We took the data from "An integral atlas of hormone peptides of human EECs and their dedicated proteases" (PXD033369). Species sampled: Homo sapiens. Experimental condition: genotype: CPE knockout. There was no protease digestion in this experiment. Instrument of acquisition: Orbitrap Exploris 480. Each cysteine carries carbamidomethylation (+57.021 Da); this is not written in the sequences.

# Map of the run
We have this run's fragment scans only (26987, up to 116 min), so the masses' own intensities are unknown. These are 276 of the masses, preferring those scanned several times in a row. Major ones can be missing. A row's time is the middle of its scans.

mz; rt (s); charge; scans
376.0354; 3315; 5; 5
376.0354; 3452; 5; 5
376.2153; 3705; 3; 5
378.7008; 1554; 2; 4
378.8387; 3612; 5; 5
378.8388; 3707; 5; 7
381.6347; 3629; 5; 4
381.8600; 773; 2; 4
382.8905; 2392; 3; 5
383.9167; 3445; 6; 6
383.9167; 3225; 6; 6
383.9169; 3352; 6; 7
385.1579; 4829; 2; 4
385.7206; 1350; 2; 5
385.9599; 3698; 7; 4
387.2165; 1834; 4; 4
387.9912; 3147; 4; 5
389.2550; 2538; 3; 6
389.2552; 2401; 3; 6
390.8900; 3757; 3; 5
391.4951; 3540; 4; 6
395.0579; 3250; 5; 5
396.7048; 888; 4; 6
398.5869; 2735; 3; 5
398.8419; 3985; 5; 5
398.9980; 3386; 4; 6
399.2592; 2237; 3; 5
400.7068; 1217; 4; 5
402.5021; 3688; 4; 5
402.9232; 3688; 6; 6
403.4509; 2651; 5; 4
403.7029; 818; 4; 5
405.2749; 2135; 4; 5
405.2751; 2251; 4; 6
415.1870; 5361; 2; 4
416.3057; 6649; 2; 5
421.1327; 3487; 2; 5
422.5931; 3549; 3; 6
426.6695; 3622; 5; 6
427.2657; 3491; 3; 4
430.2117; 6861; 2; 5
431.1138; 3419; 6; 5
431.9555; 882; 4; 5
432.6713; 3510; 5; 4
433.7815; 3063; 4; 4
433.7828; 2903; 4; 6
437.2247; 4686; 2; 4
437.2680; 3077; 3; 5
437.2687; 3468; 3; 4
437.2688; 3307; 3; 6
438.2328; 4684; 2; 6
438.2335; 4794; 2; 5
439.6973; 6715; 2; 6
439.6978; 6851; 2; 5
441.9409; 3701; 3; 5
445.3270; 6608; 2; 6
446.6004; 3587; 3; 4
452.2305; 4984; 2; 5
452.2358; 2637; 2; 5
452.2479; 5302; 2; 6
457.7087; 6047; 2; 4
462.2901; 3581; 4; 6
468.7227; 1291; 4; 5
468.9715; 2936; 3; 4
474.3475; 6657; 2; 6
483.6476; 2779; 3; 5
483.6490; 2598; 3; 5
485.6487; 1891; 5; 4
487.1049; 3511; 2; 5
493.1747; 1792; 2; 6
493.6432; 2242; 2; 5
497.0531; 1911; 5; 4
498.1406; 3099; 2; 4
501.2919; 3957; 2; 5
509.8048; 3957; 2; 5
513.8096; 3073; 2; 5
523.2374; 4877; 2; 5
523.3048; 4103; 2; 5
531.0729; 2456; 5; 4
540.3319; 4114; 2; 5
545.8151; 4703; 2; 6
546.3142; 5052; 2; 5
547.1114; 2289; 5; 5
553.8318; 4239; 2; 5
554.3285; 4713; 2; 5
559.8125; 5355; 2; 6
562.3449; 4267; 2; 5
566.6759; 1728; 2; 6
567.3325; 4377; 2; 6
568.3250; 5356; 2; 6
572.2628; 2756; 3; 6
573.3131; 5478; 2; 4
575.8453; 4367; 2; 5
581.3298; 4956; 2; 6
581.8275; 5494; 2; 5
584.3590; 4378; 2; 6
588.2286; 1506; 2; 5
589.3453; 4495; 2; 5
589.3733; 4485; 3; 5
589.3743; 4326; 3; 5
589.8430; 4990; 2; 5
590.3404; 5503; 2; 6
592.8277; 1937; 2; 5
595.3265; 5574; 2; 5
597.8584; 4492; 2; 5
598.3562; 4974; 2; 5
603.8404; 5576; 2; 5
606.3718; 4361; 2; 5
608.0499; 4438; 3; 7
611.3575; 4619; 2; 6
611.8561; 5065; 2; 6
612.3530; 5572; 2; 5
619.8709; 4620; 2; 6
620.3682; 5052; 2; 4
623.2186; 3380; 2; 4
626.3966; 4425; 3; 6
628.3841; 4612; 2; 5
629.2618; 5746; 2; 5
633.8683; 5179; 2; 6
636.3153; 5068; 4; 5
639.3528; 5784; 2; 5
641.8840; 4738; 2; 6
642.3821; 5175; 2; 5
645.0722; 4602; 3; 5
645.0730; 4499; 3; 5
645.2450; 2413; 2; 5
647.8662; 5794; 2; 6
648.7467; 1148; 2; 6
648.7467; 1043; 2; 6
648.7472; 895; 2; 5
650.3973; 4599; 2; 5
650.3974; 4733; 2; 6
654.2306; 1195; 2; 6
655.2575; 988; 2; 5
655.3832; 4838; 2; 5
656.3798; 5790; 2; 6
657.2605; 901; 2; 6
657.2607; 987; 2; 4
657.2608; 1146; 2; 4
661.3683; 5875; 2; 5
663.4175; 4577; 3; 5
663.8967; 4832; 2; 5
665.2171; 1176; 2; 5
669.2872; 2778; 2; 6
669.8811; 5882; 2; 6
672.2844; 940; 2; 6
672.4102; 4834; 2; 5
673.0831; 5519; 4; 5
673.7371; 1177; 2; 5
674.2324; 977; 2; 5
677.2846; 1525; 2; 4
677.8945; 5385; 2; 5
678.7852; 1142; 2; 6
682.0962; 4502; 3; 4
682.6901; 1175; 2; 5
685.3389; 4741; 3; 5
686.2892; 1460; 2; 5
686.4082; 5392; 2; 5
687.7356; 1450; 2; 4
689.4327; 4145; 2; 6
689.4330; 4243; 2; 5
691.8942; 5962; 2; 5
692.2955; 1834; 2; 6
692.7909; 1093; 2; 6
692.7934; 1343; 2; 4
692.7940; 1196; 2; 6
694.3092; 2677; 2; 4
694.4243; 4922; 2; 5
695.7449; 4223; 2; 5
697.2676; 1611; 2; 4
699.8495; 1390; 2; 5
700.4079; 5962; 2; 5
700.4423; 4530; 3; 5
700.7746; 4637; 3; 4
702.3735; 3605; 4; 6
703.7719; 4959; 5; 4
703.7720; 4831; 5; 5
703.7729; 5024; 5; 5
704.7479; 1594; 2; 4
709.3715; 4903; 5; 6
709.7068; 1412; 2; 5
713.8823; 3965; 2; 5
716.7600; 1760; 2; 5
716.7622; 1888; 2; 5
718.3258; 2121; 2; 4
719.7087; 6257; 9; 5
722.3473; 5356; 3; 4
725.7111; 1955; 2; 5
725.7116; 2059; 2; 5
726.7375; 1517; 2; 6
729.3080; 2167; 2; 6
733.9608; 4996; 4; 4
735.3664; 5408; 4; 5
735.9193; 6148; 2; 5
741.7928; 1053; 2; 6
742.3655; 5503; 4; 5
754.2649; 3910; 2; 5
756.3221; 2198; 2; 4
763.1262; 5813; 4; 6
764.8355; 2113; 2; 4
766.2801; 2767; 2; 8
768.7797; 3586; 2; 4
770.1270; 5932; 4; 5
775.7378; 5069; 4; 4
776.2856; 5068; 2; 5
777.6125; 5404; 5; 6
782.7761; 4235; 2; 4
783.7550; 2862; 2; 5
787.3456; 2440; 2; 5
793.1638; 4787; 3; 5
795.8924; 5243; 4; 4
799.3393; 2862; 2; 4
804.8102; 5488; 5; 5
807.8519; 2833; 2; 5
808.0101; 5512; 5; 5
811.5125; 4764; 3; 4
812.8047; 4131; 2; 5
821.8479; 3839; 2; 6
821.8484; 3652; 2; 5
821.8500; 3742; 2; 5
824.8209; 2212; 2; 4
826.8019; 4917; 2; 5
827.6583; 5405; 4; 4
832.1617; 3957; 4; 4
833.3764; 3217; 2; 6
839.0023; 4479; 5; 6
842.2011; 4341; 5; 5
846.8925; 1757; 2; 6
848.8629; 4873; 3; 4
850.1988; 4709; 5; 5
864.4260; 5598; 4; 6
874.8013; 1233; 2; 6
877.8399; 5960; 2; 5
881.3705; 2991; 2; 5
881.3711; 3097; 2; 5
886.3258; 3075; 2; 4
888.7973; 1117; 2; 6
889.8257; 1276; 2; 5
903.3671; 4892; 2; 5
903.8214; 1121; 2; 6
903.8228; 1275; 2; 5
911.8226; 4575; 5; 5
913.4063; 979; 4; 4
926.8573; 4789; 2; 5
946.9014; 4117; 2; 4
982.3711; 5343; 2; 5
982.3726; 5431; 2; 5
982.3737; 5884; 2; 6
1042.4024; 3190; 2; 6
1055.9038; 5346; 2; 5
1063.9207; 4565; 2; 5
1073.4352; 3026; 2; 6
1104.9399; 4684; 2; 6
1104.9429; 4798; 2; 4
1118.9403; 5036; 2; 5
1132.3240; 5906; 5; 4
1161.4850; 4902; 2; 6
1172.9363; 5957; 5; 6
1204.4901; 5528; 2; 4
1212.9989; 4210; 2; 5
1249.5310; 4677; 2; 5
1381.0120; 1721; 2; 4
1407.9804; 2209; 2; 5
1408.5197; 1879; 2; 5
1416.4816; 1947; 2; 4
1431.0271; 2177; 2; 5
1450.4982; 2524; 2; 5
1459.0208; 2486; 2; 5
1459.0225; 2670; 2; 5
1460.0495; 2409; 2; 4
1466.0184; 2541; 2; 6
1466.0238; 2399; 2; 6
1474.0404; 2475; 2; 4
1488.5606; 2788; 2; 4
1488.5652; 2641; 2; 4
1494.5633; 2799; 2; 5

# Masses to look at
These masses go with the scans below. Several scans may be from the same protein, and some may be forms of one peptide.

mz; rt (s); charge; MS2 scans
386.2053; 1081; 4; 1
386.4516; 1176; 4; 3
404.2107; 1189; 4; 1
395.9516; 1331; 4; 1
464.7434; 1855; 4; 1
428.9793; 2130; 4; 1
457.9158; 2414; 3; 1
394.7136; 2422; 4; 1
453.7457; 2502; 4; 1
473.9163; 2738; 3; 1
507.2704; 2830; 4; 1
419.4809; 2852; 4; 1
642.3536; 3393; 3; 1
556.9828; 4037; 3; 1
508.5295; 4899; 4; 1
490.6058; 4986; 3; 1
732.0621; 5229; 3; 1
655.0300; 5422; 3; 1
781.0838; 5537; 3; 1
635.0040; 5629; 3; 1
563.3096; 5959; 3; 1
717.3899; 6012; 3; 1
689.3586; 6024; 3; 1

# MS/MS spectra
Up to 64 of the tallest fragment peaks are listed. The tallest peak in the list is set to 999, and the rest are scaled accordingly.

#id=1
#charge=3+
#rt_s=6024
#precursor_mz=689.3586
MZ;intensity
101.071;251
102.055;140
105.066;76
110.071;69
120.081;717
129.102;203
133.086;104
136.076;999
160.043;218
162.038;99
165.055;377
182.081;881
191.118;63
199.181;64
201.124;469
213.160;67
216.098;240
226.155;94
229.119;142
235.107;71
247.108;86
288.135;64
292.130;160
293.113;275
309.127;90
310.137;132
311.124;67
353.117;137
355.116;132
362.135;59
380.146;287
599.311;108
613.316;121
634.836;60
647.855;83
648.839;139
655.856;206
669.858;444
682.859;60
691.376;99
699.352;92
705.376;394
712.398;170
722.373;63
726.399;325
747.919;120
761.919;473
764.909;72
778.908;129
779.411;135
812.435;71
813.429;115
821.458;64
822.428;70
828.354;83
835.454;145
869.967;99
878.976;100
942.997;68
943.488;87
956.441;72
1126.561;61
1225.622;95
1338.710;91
Annotation:
182.08 y1 +Y
310.14 y2 +Q
229.12 b2 +DL
828.35 b7
956.44 b8 +K
1126.56 b10 +GL
1225.62 b11 +V
613.32 b11^2
1338.71 b12 +L
669.86 b12^2
726.40 b13^2 +I
761.92 b14^2 +A
835.45 b15^2 +F
878.98 b16^2 +S
943.00 b17^2 +Q
292.13 y2-H2O
293.11 y2-NH3
380.15 y3-NH3
869.97 b16-H2O^2
201.12 a2
213.16 int. LV
216.10 int. SQ
235.11 int. FS
101.07 imm(Q)
102.06 imm(E)
110.07 imm(H)
120.08 imm(F)
136.08 imm(Y)
Proposed peptide: DLGEEHFKGLVLIAFSQY (prob. 99%)

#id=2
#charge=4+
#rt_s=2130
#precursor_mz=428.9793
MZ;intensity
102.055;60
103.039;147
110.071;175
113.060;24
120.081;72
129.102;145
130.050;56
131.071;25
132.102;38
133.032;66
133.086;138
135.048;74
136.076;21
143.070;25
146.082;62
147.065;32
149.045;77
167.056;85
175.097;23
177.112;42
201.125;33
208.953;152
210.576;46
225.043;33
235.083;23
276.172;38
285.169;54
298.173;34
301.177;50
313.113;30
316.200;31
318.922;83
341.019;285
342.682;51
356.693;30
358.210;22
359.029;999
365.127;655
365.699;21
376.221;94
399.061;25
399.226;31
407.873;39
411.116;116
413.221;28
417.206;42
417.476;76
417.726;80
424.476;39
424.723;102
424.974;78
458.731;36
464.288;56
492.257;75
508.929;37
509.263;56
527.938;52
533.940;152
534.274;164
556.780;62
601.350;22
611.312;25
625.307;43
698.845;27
Annotation:
132.10 y1 +L
464.29 y4 +FKG
601.35 y5 +H
301.18 y5^2
365.70 y6^2 +E
458.73 y8^2 +GE
318.92 y11^4 +KDL
285.17 b4^2
342.68 b5^2 +D
399.23 b6^2 +L
492.26 b8^2 +GE
556.78 b9^2 +E
625.31 b10^2 +H
417.21 b10^3
698.85 b11^2 +F
508.93 b12^3 +K
527.94 b13^3 +G
356.69 y6-H2O^2
424.48 precursor-H2O^4
424.72 precursor-NH3^4
102.06 imm(E)
110.07 imm(H)
120.08 imm(F)
424.97 precursor-NH3^4 isotope
509.26 b12^3 isotope
Proposed peptide: HRFKDLGEEHFKGL (prob. 99%)

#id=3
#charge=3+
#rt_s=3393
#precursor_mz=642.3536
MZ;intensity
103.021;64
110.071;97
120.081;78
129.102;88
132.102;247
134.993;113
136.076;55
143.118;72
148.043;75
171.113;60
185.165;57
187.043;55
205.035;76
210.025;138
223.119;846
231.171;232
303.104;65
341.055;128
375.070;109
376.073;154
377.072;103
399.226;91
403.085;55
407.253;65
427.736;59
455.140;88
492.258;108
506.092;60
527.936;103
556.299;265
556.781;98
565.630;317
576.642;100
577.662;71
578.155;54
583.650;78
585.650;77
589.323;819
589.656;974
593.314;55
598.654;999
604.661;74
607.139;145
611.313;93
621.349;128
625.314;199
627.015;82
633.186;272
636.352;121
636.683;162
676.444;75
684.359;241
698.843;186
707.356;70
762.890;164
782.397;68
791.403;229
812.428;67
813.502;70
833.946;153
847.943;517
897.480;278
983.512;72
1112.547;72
Relative to scan 2, this peptide measures about 212.15 Da heavier. Shared peaks include scan 2's b6^2, b8^2, b9^2, b10^2, b11^2 and y1. Shifted by that mass, divided by the ion's charge: scan 2's y4 to 676.44 (y6 here), y5 to 813.50 (y7 here), y5^2 to 407.25 (y7^2 here).
Annotation:
132.10 y1 +L
231.17 y2 +V
676.44 y6
813.50 y7 +H
407.25 y7^2
621.35 y11^2
684.36 b5
399.23 b6^2 +L
427.74 b7^2 +G
983.51 b8 +E
492.26 b8^2
1112.55 b9 +E
556.78 b9^2
625.31 b10^2 +H
698.84 b11^2 +F
762.89 b12^2 +K
791.40 b13^2 +G
847.94 b14^2 +L
897.48 b15^2 +V
556.30 y10-NH3^2
782.40 b13-H2O^2
636.35 precursor-H2O^3
636.68 precursor-NH3^3
110.07 imm(H)
120.08 imm(F)
Proposed peptide: HRFKDLGEEHFKGLVL (prob. 99%)

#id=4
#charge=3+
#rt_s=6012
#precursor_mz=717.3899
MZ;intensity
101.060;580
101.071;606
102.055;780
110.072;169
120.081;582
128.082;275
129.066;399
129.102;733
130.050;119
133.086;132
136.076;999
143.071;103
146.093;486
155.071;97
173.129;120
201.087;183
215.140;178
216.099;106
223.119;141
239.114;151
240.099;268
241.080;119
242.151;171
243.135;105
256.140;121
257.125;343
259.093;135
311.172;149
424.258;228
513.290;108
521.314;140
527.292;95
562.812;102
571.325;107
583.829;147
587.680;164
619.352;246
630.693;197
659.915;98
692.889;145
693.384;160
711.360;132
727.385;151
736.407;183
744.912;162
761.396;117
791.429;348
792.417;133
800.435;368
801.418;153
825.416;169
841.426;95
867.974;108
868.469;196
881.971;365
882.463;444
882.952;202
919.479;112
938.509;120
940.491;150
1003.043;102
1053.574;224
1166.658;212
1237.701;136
Annotation:
259.09 b2 +EE
841.43 b7
940.49 b8 +V
1053.57 b9 +L
527.29 b9^2
1166.66 b10 +I
583.83 b10^2
1237.70 b11 +A
619.35 b11^2
692.89 b12^2 +F
736.41 b13^2 +S
800.44 b14^2 +Q
881.97 b15^2 +Y
938.51 b16^2 +L
129.07 y1-H2O
130.05 y1-NH3
257.13 y2-H2O
241.08 b2-H2O
791.43 b14-H2O^2
102.06 a1
216.10 int. SQ
242.15 int. LQ
101.07 imm(Q)
110.07 imm(H)
120.08 imm(F)
136.08 imm(Y)
Proposed peptide: EEHFKGLVLIAFSQYLQQ (prob. 90%)

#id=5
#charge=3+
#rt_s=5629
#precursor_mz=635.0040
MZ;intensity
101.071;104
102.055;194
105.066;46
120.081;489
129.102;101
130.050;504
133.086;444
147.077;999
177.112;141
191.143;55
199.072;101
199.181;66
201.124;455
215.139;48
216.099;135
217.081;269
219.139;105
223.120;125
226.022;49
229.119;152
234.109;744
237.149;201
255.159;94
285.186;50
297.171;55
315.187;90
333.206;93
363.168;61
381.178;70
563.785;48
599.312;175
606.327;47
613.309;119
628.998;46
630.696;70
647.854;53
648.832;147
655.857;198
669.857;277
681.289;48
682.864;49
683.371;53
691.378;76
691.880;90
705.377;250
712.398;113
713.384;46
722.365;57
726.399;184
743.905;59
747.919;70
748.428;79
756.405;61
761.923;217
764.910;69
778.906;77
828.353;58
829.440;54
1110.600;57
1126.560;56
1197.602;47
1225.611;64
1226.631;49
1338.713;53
Against scan 1, this peptide measures about 163.06 Da lighter. Recurring here: that scan's b7, b10, b11, b11^2, b12, b12^2, b13^2 and b14^2. Shifted by that mass: scan 1's y2 to 147.08 (y1 here).
Annotation:
147.08 y1 +Q
234.11 y2 +S
381.18 y3 +F
229.12 b2 +DL
681.29 b6
828.35 b7 +F
1126.56 b10 +KGL
563.79 b10^2
1225.61 b11 +V
613.31 b11^2
1338.71 b12 +L
669.86 b12^2
726.40 b13^2 +I
761.92 b14^2 +A
130.05 y1-NH3
216.10 y2-H2O
217.08 y2-NH3
363.17 y3-H2O
829.44 y15-NH3^2
201.12 a2
629.00 precursor-H2O^3
101.07 imm(Q)
102.06 imm(E)
120.08 imm(F)
Proposed peptide: DLGEEHFKGLVLIAFSQ (prob. 99%)

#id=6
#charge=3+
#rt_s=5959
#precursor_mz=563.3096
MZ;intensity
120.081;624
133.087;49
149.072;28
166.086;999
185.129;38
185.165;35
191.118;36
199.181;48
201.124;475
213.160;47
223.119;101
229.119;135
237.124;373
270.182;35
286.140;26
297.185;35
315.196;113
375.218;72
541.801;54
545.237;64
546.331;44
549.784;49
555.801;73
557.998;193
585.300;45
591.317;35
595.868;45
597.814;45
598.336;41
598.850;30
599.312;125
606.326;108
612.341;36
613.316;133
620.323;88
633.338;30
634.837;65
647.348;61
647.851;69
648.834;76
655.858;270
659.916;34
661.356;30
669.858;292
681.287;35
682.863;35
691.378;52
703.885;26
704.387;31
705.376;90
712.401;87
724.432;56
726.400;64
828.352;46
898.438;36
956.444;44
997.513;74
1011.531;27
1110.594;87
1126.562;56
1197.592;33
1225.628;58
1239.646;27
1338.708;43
Against scan 5, the neutral mass is about 215.08 Da lighter. Shared peaks include scan 5's b6, b7, b10, b11, b11^2, b12, b12^2 and b13^2.
Annotation:
166.09 y1 +F
237.12 y2 +A
229.12 b2 +DL
286.14 b3 +G
681.29 b6 +EEH
828.35 b7 +F
956.44 b8 +K
1126.56 b10 +GL
1225.63 b11 +V
613.32 b11^2
1338.71 b12 +L
669.86 b12^2
726.40 b13^2 +I
201.12 a2
185.13 int. IA
185.17 int. LV-CO
213.16 int. LV
270.18 int. GLV
120.08 imm(F)
Proposed peptide: DLGEEHFKGLVLIAF (prob. 99%)

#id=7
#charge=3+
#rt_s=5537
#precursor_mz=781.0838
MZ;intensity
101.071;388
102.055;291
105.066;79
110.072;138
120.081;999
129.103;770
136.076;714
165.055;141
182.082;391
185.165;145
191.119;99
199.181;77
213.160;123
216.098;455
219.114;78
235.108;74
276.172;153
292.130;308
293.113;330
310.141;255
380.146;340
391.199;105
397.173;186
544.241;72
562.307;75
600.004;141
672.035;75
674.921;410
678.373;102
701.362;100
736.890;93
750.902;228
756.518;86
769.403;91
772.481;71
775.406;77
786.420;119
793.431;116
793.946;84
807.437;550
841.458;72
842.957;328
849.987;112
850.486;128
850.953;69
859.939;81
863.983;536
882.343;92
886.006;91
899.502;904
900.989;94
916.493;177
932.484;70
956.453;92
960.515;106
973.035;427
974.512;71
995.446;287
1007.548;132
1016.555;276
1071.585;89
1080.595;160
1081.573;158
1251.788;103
Against scan 1, this peptide measures about 275.18 Da heavier. Recurring here: that scan's y1 and y2. Shifted by that mass, divided by the ion's charge: that scan's b11^2 to 750.90 (b13^2 here), b12^2 to 807.44 (b14^2 here), b13^2 to 863.98 (b15^2 here), b14^2 to 899.50 (b16^2 here), b15^2 to 973.04 (b17^2 here).
Annotation:
182.08 y1 +Y
310.14 y2 +Q
397.17 y3 +S
544.24 y4 +F
276.17 b2 +FK
391.20 b3 +D
956.45 b8
701.36 b12^2
750.90 b13^2 +V
807.44 b14^2 +L
863.98 b15^2 +I
899.50 b16^2 +A
973.04 b17^2 +F
1016.56 b18^2 +S
292.13 y2-H2O
293.11 y2-NH3
380.15 y3-NH3
1007.55 b18-H2O^2
1071.59 b19-H2O^2
775.41 precursor-NH3^3
185.17 int. LV-CO
191.12 int. AF-CO
213.16 int. LV
216.10 int. SQ
219.11 int. AF
235.11 int. FS
101.07 imm(Q)
102.06 imm(E)
110.07 imm(H)
120.08 imm(F)
136.08 imm(Y)
Proposed peptide: FKDLGEEHFKGLVLIAFSQY (prob. 99%)

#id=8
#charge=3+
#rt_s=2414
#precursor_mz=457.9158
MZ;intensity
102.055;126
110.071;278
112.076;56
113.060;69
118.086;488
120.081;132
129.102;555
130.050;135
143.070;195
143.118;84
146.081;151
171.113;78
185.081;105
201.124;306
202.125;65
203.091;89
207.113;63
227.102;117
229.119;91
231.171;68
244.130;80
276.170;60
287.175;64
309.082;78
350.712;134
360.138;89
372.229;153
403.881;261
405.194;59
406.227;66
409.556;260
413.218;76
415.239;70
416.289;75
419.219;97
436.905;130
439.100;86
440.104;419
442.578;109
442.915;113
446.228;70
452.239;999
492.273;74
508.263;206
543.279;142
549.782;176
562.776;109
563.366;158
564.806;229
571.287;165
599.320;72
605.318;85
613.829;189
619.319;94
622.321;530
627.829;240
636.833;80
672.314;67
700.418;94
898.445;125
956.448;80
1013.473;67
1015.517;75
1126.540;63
Annotation:
118.09 y1 +V
231.17 y2 +L
416.29 y4 +KG
700.42 y6 +HF
350.71 y6^2
1015.52 y9 +GEE
508.26 y9^2
564.81 y10^2 +L
622.32 y11^2 +D
244.13 b2 +KD
543.28 b5 +LGE
405.19 b7^2 +EH
956.45 b8 +F
571.29 b10^2 +KG
627.83 b11^2 +L
406.23 y7-H2O^2
227.10 b2-NH3
562.78 b10-NH3^2
619.32 b11-NH3^2
452.24 precursor-NH3^3
143.12 int. LG-CO
171.11 int. LG
201.12 int. DL-CO
229.12 int. DL
276.17 int. FK
102.06 imm(E)
110.07 imm(H)
120.08 imm(F)
202.13 int. DL-CO isotope
Proposed peptide: KDLGEEHFKGLV (prob. 99%)

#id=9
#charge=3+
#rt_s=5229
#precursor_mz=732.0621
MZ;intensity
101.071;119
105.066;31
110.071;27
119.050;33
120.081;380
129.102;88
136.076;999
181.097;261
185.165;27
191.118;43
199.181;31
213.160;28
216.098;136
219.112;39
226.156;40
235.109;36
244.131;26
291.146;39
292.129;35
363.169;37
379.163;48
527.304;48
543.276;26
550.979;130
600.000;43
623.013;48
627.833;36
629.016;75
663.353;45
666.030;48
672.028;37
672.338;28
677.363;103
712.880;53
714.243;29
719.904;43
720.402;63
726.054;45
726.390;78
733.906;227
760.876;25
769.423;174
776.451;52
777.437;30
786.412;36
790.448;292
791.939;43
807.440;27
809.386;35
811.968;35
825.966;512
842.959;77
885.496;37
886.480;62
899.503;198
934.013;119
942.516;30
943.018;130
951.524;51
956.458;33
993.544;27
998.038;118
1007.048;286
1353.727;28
Compared with scan 1, the neutral mass is about 128.11 Da heavier. Moved by the same mass, divided by the ion's charge: that scan's b7 to 956.46 (b8 here), b11 to 1353.73 (b12 here), b11^2 to 677.36 (b12^2 here), b12^2 to 733.91 (b13^2 here), b13^2 to 790.45 (b14^2 here).
Annotation:
244.13 b2 +KD
543.28 b5 +LGE
809.39 b7 +EH
956.46 b8 +F
627.83 b11^2 +KGL
1353.73 b12 +V
677.36 b12^2
733.91 b13^2 +L
790.45 b14^2 +I
825.97 b15^2 +A
899.50 b16^2 +F
943.02 b17^2 +S
1007.05 b18^2 +Q
292.13 y2-H2O
379.16 y3-H2O
934.01 b17-H2O^2
998.04 b18-H2O^2
726.05 precursor-H2O^3
726.39 precursor-NH3^3
185.17 int. LV-CO
191.12 int. AF-CO
213.16 int. LV
216.10 int. SQ
219.11 int. AF
235.11 int. FS
363.17 int. FSQ
101.07 imm(Q)
110.07 imm(H)
120.08 imm(F)
136.08 imm(Y)
Proposed peptide: KDLGEEHFKGLVLIAFSQY (prob. 99%)

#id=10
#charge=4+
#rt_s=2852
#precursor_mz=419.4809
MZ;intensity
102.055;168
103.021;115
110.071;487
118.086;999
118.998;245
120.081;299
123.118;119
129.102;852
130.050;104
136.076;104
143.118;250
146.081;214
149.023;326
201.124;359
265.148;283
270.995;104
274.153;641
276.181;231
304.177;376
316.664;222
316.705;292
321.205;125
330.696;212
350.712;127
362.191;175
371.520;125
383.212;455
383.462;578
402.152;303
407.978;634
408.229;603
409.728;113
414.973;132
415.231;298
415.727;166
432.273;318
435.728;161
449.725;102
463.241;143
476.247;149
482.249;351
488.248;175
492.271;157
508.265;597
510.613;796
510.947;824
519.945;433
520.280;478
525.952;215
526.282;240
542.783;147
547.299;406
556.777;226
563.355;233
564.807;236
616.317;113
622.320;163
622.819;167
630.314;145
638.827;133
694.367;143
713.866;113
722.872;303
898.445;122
Relative to scan 3, this peptide measures about 250.14 Da lighter. Moved by the same mass, divided by the ion's charge: scan 3's b6^2 to 274.15 (b4^2 here), b14^2 to 722.87 (b12^2 here), y7 to 563.36 (y5 here).
Annotation:
118.09 y1 +V
563.36 y5
350.71 y6^2 +H
415.23 y7^2 +E
508.27 y9^2 +GE
564.81 y10^2 +L
622.32 y11^2 +D
304.18 b2 +RF
432.27 b3 +K
547.30 b4 +D
274.15 b4^2
330.70 b5^2 +L
488.25 b8^2 +GEE
556.78 b9^2 +H
371.52 b9^3
630.31 b10^2 +F
694.37 b11^2 +K
463.24 b11^3
722.87 b12^2 +G
482.25 b12^3
519.95 b13^3 +L
265.15 b4-H2O^2
713.87 b12-H2O^2
276.18 a2
414.97 precursor-H2O^4
102.06 imm(E)
110.07 imm(H)
120.08 imm(F)
520.28 b13^3 isotope
622.82 y11^2 isotope
Proposed peptide: RFKDLGEEHFKGLV (prob. 99%)

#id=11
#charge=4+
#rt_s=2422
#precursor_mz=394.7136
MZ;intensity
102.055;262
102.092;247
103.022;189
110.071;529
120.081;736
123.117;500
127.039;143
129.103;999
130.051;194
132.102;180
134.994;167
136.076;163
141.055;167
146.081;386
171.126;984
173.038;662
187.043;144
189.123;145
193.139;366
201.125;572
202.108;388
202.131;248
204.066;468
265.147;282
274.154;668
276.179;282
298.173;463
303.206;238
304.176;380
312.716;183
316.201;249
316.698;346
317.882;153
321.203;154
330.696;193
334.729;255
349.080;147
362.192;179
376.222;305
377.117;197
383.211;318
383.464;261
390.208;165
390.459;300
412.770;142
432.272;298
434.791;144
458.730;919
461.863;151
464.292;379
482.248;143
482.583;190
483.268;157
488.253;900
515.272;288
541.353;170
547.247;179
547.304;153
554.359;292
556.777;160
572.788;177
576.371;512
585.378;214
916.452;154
Compared with scan 10, the neutral mass is about 99.07 Da lighter. Shared peaks include that scan's b2, b3, b4, b4^2, b5^2, b8^2, b9^2 and b12^3. Shifted by that mass, divided by the ion's charge: that scan's y5 to 464.29 (y4 here), y9^2 to 458.73 (y8^2 here), y10^2 to 515.27 (y9^2 here), y11^2 to 572.79 (y10^2 here).
Annotation:
132.10 y1 +L
189.12 y2 +G
464.29 y4 +FK
916.45 y8
458.73 y8^2
515.27 y9^2 +L
572.79 y10^2 +D
304.18 b2 +RF
432.27 b3 +K
547.30 b4 +D
274.15 b4^2
330.70 b5^2 +L
488.25 b8^2 +GEE
556.78 b9^2 +H
482.25 b12^3 +FKG
265.15 b4-H2O^2
276.18 a2
390.21 precursor-H2O^4
390.46 precursor-NH3^4
102.06 imm(E)
110.07 imm(H)
120.08 imm(F)
482.58 b12^3 isotope
Proposed peptide: RFKDLGEEHFKGL (prob. 99%)

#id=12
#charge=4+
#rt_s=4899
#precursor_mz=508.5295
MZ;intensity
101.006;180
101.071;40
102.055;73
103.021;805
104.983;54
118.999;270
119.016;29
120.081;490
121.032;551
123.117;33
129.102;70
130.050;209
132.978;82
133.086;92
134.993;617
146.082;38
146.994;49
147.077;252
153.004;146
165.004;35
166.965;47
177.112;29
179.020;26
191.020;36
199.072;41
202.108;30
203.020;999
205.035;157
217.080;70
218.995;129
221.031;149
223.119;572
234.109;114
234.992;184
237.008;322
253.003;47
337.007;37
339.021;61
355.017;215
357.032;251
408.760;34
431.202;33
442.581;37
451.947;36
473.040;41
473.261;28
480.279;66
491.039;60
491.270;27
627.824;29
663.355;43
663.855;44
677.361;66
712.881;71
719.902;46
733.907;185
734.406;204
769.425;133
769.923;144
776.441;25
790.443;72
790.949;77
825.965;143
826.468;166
Compared with scan 5, the neutral mass is about 128.10 Da heavier. Shared peaks include that scan's y1 and y2. Moved by the same mass, divided by the ion's charge: scan 5's b10^2 to 627.82 (b11^2 here), b11^2 to 677.36 (b12^2 here), b12^2 to 733.91 (b13^2 here), b13^2 to 790.44 (b14^2 here), b14^2 to 825.97 (b15^2 here).
Annotation:
147.08 y1 +Q
234.11 y2 +S
627.82 b11^2
677.36 b12^2 +V
733.91 b13^2 +L
790.44 b14^2 +I
825.97 b15^2 +A
130.05 y1-NH3
217.08 y2-NH3
101.07 imm(Q)
102.06 imm(E)
120.08 imm(F)
734.41 b13^2 isotope
790.95 b14^2 isotope
826.47 b15^2 isotope
Proposed peptide: KDLGEEHFKGLVLIAFSQ (prob. 90%)

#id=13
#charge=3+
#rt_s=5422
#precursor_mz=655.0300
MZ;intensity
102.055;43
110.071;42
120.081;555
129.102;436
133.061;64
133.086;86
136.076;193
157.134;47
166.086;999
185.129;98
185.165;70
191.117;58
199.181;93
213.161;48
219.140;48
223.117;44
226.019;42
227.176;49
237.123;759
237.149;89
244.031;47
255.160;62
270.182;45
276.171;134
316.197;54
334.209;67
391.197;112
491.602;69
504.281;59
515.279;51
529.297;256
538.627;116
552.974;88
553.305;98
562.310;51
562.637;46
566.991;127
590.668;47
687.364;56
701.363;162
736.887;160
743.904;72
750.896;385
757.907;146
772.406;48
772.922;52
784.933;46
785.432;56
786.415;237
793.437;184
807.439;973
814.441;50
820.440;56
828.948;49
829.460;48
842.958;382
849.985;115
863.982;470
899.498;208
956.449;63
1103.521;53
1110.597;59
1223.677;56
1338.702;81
Compared with scan 6, the neutral mass is about 275.16 Da heavier. The peaks in common include scan 6's y1 and y2. Moved by the same mass, divided by the ion's charge: that scan's b2 to 504.28 (b4 here), b6 to 956.45 (b8 here), b7 to 1103.52 (b9 here), b11^2 to 750.90 (b13^2 here), b12^2 to 807.44 (b14^2 here).
Annotation:
166.09 y1 +F
237.12 y2 +A
276.17 b2 +FK
391.20 b3 +D
504.28 b4 +L
956.45 b8
1103.52 b9 +F
701.36 b12^2 +KGL
750.90 b13^2 +V
807.44 b14^2 +L
863.98 b15^2 +I
899.50 b16^2 +A
157.13 int. IA-CO
185.13 int. IA
185.17 int. LV-CO
199.18 int. LI-CO
213.16 int. LV
227.18 int. LI
270.18 int. GLV
102.06 imm(E)
110.07 imm(H)
120.08 imm(F)
Proposed peptide: FKDLGEEHFKGLVLIAF (prob. 99%)

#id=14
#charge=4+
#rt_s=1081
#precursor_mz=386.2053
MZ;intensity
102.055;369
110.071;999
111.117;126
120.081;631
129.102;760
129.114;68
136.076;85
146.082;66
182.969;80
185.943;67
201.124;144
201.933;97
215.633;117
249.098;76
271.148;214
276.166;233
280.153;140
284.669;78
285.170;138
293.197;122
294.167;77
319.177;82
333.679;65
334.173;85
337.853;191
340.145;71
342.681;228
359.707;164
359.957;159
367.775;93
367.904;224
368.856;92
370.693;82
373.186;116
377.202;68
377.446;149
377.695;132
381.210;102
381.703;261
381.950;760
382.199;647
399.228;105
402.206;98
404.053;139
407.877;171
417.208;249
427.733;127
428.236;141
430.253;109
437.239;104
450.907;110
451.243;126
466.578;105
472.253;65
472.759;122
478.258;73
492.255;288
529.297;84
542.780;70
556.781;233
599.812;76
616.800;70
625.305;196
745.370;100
Relative to scan 2, the neutral mass is about 171.10 Da lighter. Recurring here: that scan's b4^2, b5^2, b6^2, b8^2, b9^2, b10^2 and b10^3. Shifted by that mass, divided by the ion's charge: scan 2's y4 to 293.20 (y2 here), y5 to 430.25 (y3 here), y5^2 to 215.63 (y3^2 here), y6^2 to 280.15 (y4^2 here), y8^2 to 373.19 (y6^2 here).
Annotation:
293.20 y2 +FK-[-0.9840]
430.25 y3 +H
215.63 y3^2
280.15 y4^2 +E
745.37 y6 +GE
373.19 y6^2
294.17 b2 +HR
285.17 b4^2 +FK
342.68 b5^2 +D
399.23 b6^2 +L
427.73 b7^2 +G
492.26 b8^2 +E
556.78 b9^2 +E
625.31 b10^2 +H
417.21 b10^3
129.10 y1-NH3
276.17 y2-NH3
271.15 y4-H2O^2
542.78 y9-NH3^2
333.68 b5-H2O^2
334.17 b5-NH3^2
616.80 b10-NH3^2
381.70 precursor-H2O^4
381.95 precursor-NH3^4
102.06 imm(E)
110.07 imm(H)
120.08 imm(F)
129.11 imm(R)
382.20 precursor-NH3^4 isotope
Proposed peptide: HRFKDLGEEHFK-[-0.9840] (prob. 99%)

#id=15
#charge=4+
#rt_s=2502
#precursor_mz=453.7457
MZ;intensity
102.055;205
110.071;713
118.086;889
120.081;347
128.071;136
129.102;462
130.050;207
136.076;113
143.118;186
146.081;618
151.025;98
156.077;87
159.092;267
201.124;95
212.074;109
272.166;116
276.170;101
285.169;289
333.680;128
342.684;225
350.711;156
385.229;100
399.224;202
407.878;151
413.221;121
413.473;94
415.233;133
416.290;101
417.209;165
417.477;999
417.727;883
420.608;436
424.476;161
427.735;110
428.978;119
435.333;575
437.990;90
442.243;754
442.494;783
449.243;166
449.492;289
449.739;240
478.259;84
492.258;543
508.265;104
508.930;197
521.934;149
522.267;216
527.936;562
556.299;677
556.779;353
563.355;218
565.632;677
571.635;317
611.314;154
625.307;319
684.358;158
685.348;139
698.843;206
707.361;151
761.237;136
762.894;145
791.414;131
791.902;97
Relative to scan 2, the neutral mass is about 99.07 Da heavier. Recurring here: scan 2's b6^2, b8^2, b9^2, b10^2, b10^3, b11^2, b12^3 and b13^3. Shifted by that mass, divided by the ion's charge: that scan's y4 to 563.36 (y5 here), y5^2 to 350.71 (y6^2 here), y6^2 to 415.23 (y7^2 here), y8^2 to 508.27 (y9^2 here).
Annotation:
118.09 y1 +V
416.29 y4 +KGL
563.36 y5 +F
350.71 y6^2 +H
415.23 y7^2 +E
508.27 y9^2 +GE
285.17 b4^2
684.36 b5 +D
342.68 b5^2
399.22 b6^2 +L
427.74 b7^2 +G
492.26 b8^2 +E
556.78 b9^2 +E
625.31 b10^2 +H
417.21 b10^3
698.84 b11^2 +F
762.89 b12^2 +K
508.93 b12^3
527.94 b13^3 +G
565.63 b14^3 +L
556.30 y10-NH3^2
333.68 b5-H2O^2
449.24 precursor-H2O^4
449.49 precursor-NH3^4
276.17 int. FK
102.06 imm(E)
110.07 imm(H)
120.08 imm(F)
449.74 precursor-NH3^4 isotope
Proposed peptide: HRFKDLGEEHFKGLV (prob. 99%)

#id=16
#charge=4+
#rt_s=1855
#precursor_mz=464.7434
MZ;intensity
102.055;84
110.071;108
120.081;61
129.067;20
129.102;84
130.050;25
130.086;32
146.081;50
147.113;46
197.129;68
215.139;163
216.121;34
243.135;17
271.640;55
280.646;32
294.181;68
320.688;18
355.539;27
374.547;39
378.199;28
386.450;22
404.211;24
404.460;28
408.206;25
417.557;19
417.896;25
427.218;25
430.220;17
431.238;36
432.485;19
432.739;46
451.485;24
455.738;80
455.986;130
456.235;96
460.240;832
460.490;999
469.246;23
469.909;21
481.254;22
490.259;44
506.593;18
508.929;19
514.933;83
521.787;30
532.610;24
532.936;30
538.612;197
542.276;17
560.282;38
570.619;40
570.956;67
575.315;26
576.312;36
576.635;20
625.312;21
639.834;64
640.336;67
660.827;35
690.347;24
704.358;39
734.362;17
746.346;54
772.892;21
Annotation:
147.11 y1 +K
294.18 y2 +F
431.24 y3 +H
216.12 y3^2
560.28 y4 +E
280.65 y4^2
746.35 y6 +GE
430.22 y7^2 +L
625.31 y10^2 +FKD
469.25 y11^3 +R
514.93 y12^3 +H
386.45 y12^4
538.61 y13^3 +A
404.21 y13^4
576.31 y14^3 +I
432.49 y14^4
243.14 b2 +EI
570.62 b14^3
129.10 y1-H2O
130.09 y1-NH3
542.28 y4-H2O
271.64 y4-H2O^2
432.74 b7-H2O^2
490.26 b8-H2O^2
575.32 b10-H2O^2
639.83 b11-H2O^2
704.36 b12-H2O^2
772.89 b13-H2O^2
102.06 a1
215.14 a2
460.24 precursor-H2O^4
460.49 precursor-NH3^4
110.07 imm(H)
120.08 imm(F)
404.46 y13^4 isotope
570.96 b14^3 isotope
640.34 b11-H2O^2 isotope
Proposed peptide: EIAHRFKDLGEEHFK (prob. 99%)

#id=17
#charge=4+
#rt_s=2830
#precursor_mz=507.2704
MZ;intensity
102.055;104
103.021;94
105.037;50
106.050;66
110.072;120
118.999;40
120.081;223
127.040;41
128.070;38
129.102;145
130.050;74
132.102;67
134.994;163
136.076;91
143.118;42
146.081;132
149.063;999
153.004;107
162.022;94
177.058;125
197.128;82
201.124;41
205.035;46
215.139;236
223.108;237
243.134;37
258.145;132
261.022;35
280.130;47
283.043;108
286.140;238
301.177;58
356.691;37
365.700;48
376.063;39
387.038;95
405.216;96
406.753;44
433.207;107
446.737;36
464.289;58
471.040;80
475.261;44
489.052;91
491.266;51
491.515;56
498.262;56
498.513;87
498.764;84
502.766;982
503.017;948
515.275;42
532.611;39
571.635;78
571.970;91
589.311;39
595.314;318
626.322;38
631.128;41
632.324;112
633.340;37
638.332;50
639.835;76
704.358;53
Compared with scan 16, the neutral mass is about 170.11 Da heavier. Shared peaks include scan 16's b2. Moved by the same mass, divided by the ion's charge: scan 16's y2 to 464.29 (y4 here), y3^2 to 301.18 (y5^2 here), y4^2 to 365.70 (y6^2 here), y7^2 to 515.28 (y9^2 here), y12^3 to 571.64 (y14^3 here).
Annotation:
132.10 y1 +L
464.29 y4 +FKG
301.18 y5^2 +H
201.12 y5^3
365.70 y6^2 +E
515.28 y9^2 +LGE
571.64 y14^3
595.31 y15^3 +A
446.74 y15^4
243.13 b2 +EI
632.32 b16^3
356.69 y6-H2O^2
639.84 b11-H2O^2
704.36 b12-H2O^2
102.06 a1
215.14 a2
502.77 precursor-H2O^4
503.02 precursor-NH3^4
286.14 int. DLG
110.07 imm(H)
120.08 imm(F)
571.97 y14^3 isotope
Proposed peptide: EIAHRFKDLGEEHFKGL (prob. 90%)

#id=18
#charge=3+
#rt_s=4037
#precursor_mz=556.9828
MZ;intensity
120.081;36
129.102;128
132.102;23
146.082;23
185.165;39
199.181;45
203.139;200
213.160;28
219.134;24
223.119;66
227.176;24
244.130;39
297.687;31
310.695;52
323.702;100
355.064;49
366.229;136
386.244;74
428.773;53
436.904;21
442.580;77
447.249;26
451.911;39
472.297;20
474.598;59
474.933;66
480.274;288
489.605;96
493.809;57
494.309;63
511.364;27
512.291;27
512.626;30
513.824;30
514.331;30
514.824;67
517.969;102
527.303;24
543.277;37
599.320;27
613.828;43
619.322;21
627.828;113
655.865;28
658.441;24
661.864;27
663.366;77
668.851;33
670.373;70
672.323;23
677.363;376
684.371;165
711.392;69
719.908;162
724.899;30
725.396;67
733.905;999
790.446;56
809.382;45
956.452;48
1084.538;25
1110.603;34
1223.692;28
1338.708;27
Relative to scan 8, the neutral mass is about 297.20 Da heavier. The peaks in common include scan 8's b2, b5, b8 and b11^2.
Annotation:
203.14 y2 +IA
244.13 b2 +KD
543.28 b5 +LGE
672.32 b6 +E
809.38 b7 +H
956.45 b8 +F
1084.54 b9 +K
627.83 b11^2 +GL
677.36 b12^2 +V
733.91 b13^2 +L
790.45 b14^2 +I
619.32 b11-NH3^2
668.85 b12-NH3^2
724.90 b13-H2O^2
725.40 b13-NH3^2
185.17 int. LV-CO
199.18 int. LI-CO
213.16 int. LV
227.18 int. LI
120.08 imm(F)
Proposed peptide: KDLGEEHFKGLVLIA (prob. 99%)

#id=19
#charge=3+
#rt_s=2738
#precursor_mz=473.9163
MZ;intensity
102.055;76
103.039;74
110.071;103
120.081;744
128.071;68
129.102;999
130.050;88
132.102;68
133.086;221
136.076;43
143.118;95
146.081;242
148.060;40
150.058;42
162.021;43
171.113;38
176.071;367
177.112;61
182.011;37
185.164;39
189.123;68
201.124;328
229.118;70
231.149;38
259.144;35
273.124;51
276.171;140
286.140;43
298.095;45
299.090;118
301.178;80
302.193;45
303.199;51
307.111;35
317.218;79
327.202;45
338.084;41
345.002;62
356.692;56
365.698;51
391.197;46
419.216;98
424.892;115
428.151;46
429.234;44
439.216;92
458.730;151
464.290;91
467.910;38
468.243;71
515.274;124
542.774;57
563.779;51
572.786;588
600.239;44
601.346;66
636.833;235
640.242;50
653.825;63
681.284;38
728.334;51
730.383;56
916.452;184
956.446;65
Against scan 11, this peptide measures about 156.10 Da lighter. Shared peaks include scan 11's y1, y2, y4, y8, y8^2, y9^2 and y10^2. Moved by the same mass: scan 11's b3 to 276.17 (b2 here), b4 to 391.20 (b3 here).
Annotation:
132.10 y1 +L
189.12 y2 +G
317.22 y3 +K
464.29 y4 +F
601.35 y5 +H
301.18 y5^2
730.38 y6 +E
365.70 y6^2
916.45 y8 +GE
458.73 y8^2
515.27 y9^2 +L
572.79 y10^2 +D
636.83 y11^2 +K
424.89 y11^3
276.17 b2 +FK
391.20 b3 +D
956.45 b8
171.11 y2-H2O
356.69 y6-H2O^2
563.78 y10-H2O^2
259.14 b2-NH3
467.91 precursor-H2O^3
468.24 precursor-NH3^3
201.12 int. DL-CO
229.12 int. DL
286.14 int. DLG
102.06 imm(E)
110.07 imm(H)
120.08 imm(F)
Proposed peptide: FKDLGEEHFKGL (prob. 99%)

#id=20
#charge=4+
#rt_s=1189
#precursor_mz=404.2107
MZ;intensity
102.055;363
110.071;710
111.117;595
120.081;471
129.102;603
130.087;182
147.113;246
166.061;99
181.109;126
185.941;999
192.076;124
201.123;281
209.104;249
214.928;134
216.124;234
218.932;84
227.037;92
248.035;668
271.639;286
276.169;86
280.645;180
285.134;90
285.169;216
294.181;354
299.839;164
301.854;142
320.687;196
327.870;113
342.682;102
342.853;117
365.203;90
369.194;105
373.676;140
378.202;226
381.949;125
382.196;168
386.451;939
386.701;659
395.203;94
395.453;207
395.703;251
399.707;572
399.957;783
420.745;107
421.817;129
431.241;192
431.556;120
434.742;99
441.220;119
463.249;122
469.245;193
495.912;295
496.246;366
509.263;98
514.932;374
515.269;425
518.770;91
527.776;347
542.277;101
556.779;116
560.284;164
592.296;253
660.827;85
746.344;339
Relative to scan 16, the neutral mass is about 242.13 Da lighter. Shared peaks include that scan's y3, y3^2, y4, y4^2, y6, y11^3, y12^3 and y12^4.
Annotation:
147.11 y1 +K
294.18 y2 +F
431.24 y3 +H
216.12 y3^2
560.28 y4 +E
280.65 y4^2
746.34 y6 +GE
373.68 y6^2
469.25 y11^3
514.93 y12^3 +H
386.45 y12^4
209.10 b2 +AH
365.20 b3 +R
320.69 b5^2 +FK
378.20 b6^2 +D
434.74 b7^2 +L
463.25 b8^2 +G
527.78 b9^2 +E
592.30 b10^2 +E
395.20 b10^3
660.83 b11^2 +H
129.10 y1-H2O
130.09 y1-NH3
276.17 y2-H2O
542.28 y4-H2O
271.64 y4-H2O^2
369.19 b6-H2O^2
518.77 b9-H2O^2
181.11 a2
399.71 precursor-H2O^4
399.96 precursor-NH3^4
285.13 int. HF
102.06 imm(E)
110.07 imm(H)
120.08 imm(F)
386.70 y12^4 isotope
515.27 y12^3 isotope
Proposed peptide: AHRFKDLGEEHFK (prob. 99%)

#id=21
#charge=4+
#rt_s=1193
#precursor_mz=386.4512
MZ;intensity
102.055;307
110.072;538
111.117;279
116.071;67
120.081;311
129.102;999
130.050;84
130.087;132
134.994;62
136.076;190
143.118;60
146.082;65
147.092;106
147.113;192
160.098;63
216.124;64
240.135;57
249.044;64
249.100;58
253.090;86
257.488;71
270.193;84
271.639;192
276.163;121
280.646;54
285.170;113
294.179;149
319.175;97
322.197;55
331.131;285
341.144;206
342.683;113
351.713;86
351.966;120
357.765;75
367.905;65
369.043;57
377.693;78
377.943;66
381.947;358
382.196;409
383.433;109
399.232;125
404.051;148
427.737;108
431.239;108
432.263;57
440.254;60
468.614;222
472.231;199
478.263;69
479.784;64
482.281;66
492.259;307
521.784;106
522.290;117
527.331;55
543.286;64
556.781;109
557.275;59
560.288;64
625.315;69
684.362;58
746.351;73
Against scan 14, the neutral mass is about 0.98 Da heavier. The peaks in common include scan 14's b4^2, b5^2, b6^2, b7^2, b8^2, b9^2 and b10^2. Shifted by that mass, divided by the ion's charge: scan 14's y2 to 294.18, y3 to 431.24, y3^2 to 216.12, y4^2 to 280.65, y6 to 746.35.
Annotation:
147.11 y1 +K
294.18 y2 +F
431.24 y3 +H
216.12 y3^2
560.29 y4 +E
280.65 y4^2
746.35 y6 +GE
285.17 b4^2
684.36 b5 +D
342.68 b5^2
399.23 b6^2 +L
427.74 b7^2 +G
492.26 b8^2 +E
556.78 b9^2 +E
625.32 b10^2 +H
129.10 y1-H2O
130.09 y1-NH3
271.64 y4-H2O^2
276.16 b4-H2O^2
381.95 precursor-H2O^4
382.20 precursor-NH3^4
102.06 imm(E)
110.07 imm(H)
120.08 imm(F)
Proposed peptide: HRFKDLGEEHFK (prob. 99%)

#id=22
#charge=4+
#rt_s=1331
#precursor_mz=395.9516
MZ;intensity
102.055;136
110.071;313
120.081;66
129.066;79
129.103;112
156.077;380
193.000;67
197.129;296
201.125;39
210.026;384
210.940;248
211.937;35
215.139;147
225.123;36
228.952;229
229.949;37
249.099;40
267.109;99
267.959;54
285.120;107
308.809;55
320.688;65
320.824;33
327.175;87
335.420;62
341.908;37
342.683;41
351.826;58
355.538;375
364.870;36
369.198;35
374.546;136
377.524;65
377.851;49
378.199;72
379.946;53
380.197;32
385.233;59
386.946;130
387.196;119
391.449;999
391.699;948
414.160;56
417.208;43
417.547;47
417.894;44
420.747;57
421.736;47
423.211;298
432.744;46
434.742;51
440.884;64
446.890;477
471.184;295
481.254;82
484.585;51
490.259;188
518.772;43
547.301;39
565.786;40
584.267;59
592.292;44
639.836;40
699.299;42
Against scan 16, the neutral mass is about 275.17 Da lighter. Moved by the same mass, divided by the ion's charge: that scan's y3 to 156.08 (y1 here), y4 to 285.12 (y2 here), y6 to 471.18 (y4 here), y11^3 to 377.52 (y9^3 here), y12^3 to 423.21 (y10^3 here).
Annotation:
156.08 y1 +H
285.12 y2 +E
414.16 y3 +E
471.18 y4 +G
584.27 y5 +L
699.30 y6 +D
565.79 y9^2 +RFK
377.52 y9^3
423.21 y10^3 +H
446.89 y11^3 +A
335.42 y11^4
484.59 y12^3 +I
267.11 y2-H2O
225.12 b2-H2O
432.74 b7-H2O^2
490.26 b8-H2O^2
639.84 b11-H2O^2
102.06 a1
215.14 a2
391.45 precursor-H2O^4
391.70 precursor-NH3^4
547.30 int. RFKD
110.07 imm(H)
120.08 imm(F)
Proposed peptide: EIAHRFKDLGEEH (prob. 99%)

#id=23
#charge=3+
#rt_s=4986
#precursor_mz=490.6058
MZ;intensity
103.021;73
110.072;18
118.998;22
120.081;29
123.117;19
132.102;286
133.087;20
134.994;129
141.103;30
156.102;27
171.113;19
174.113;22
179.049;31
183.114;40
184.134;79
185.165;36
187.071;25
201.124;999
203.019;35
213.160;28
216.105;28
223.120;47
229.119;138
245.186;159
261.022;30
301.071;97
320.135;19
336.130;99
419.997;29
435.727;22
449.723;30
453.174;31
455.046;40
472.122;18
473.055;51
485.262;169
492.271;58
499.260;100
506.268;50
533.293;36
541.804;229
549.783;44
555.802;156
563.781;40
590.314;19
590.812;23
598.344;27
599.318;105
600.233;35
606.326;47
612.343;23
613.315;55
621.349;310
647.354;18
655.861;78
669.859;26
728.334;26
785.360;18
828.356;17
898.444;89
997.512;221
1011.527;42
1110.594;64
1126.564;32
Compared with scan 6, the neutral mass is about 218.11 Da lighter. The peaks in common include that scan's b2, b7, b10, b11^2 and b12^2.
Annotation:
132.10 y1 +I
245.19 y2 +L
621.35 y11^2
229.12 b2 +DL
828.36 b7
1126.56 b10 +KGL
563.78 b10^2
613.32 b11^2 +V
669.86 b12^2 +L
612.34 y11-H2O^2
201.12 a2
171.11 int. LG
185.17 int. LV-CO
187.07 int. GE
213.16 int. LV
453.17 int. GEEH
110.07 imm(H)
120.08 imm(F)
Proposed peptide: DLGEEHFKGLVLI (prob. 90%)

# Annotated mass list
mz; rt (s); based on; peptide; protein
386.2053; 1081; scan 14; HRFKDLGEEHFK-[-0.9840]; ALB of Bos taurus, a contaminant
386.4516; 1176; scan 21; HRFKDLGEEHFK; ALB of Bos taurus, a contaminant
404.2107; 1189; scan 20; AHRFKDLGEEHFK; ALB of Bos taurus, a contaminant
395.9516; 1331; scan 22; EIAHRFKDLGEEH; ALB of Bos taurus, a contaminant
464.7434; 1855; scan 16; EIAHRFKDLGEEHFK; ALB of Bos taurus, a contaminant
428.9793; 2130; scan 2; HRFKDLGEEHFKGL; ALB of Bos taurus, a contaminant
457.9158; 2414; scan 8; KDLGEEHFKGLV; ALB of Bos taurus, a contaminant
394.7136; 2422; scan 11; RFKDLGEEHFKGL; ALB of Bos taurus, a contaminant
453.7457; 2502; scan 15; HRFKDLGEEHFKGLV; ALB of Bos taurus, a contaminant
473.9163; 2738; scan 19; FKDLGEEHFKGL; ALB of Bos taurus, a contaminant
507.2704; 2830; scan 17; EIAHRFKDLGEEHFKGL; ALB of Bos taurus, a contaminant
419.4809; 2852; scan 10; RFKDLGEEHFKGLV; ALB of Bos taurus, a contaminant
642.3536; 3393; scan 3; HRFKDLGEEHFKGLVL; ALB of Bos taurus, a contaminant
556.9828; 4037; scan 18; KDLGEEHFKGLVLIA; ALB of Bos taurus, a contaminant
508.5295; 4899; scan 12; KDLGEEHFKGLVLIAFSQ; ALB of Bos taurus, a contaminant
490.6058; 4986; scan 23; DLGEEHFKGLVLI; ALB of Bos taurus, a contaminant
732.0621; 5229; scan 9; KDLGEEHFKGLVLIAFSQY; ALB of Bos taurus, a contaminant
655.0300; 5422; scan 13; FKDLGEEHFKGLVLIAF; ALB of Bos taurus, a contaminant
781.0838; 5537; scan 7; FKDLGEEHFKGLVLIAFSQY; ALB of Bos taurus, a contaminant
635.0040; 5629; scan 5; DLGEEHFKGLVLIAFSQ; ALB of Bos taurus, a contaminant
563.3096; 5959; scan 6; DLGEEHFKGLVLIAF; ALB of Bos taurus, a contaminant
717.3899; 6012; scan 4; EEHFKGLVLIAFSQYLQQ; ALB of Bos taurus, a contaminant
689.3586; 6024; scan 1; DLGEEHFKGLVLIAFSQY; ALB of Bos taurus, a contaminant

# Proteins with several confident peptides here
- Scans 1, 2, 3, 4, 5, 6, 7, 8, 9, 10, 11, 12, 13, 14, 15, 16, 17, 18, 19, 20, 21, 22 and 23: 22 peptides of Albumin (ALB, P02769, Bos taurus), a common contaminant. These scans cover residues 30-57 of its 607 residues.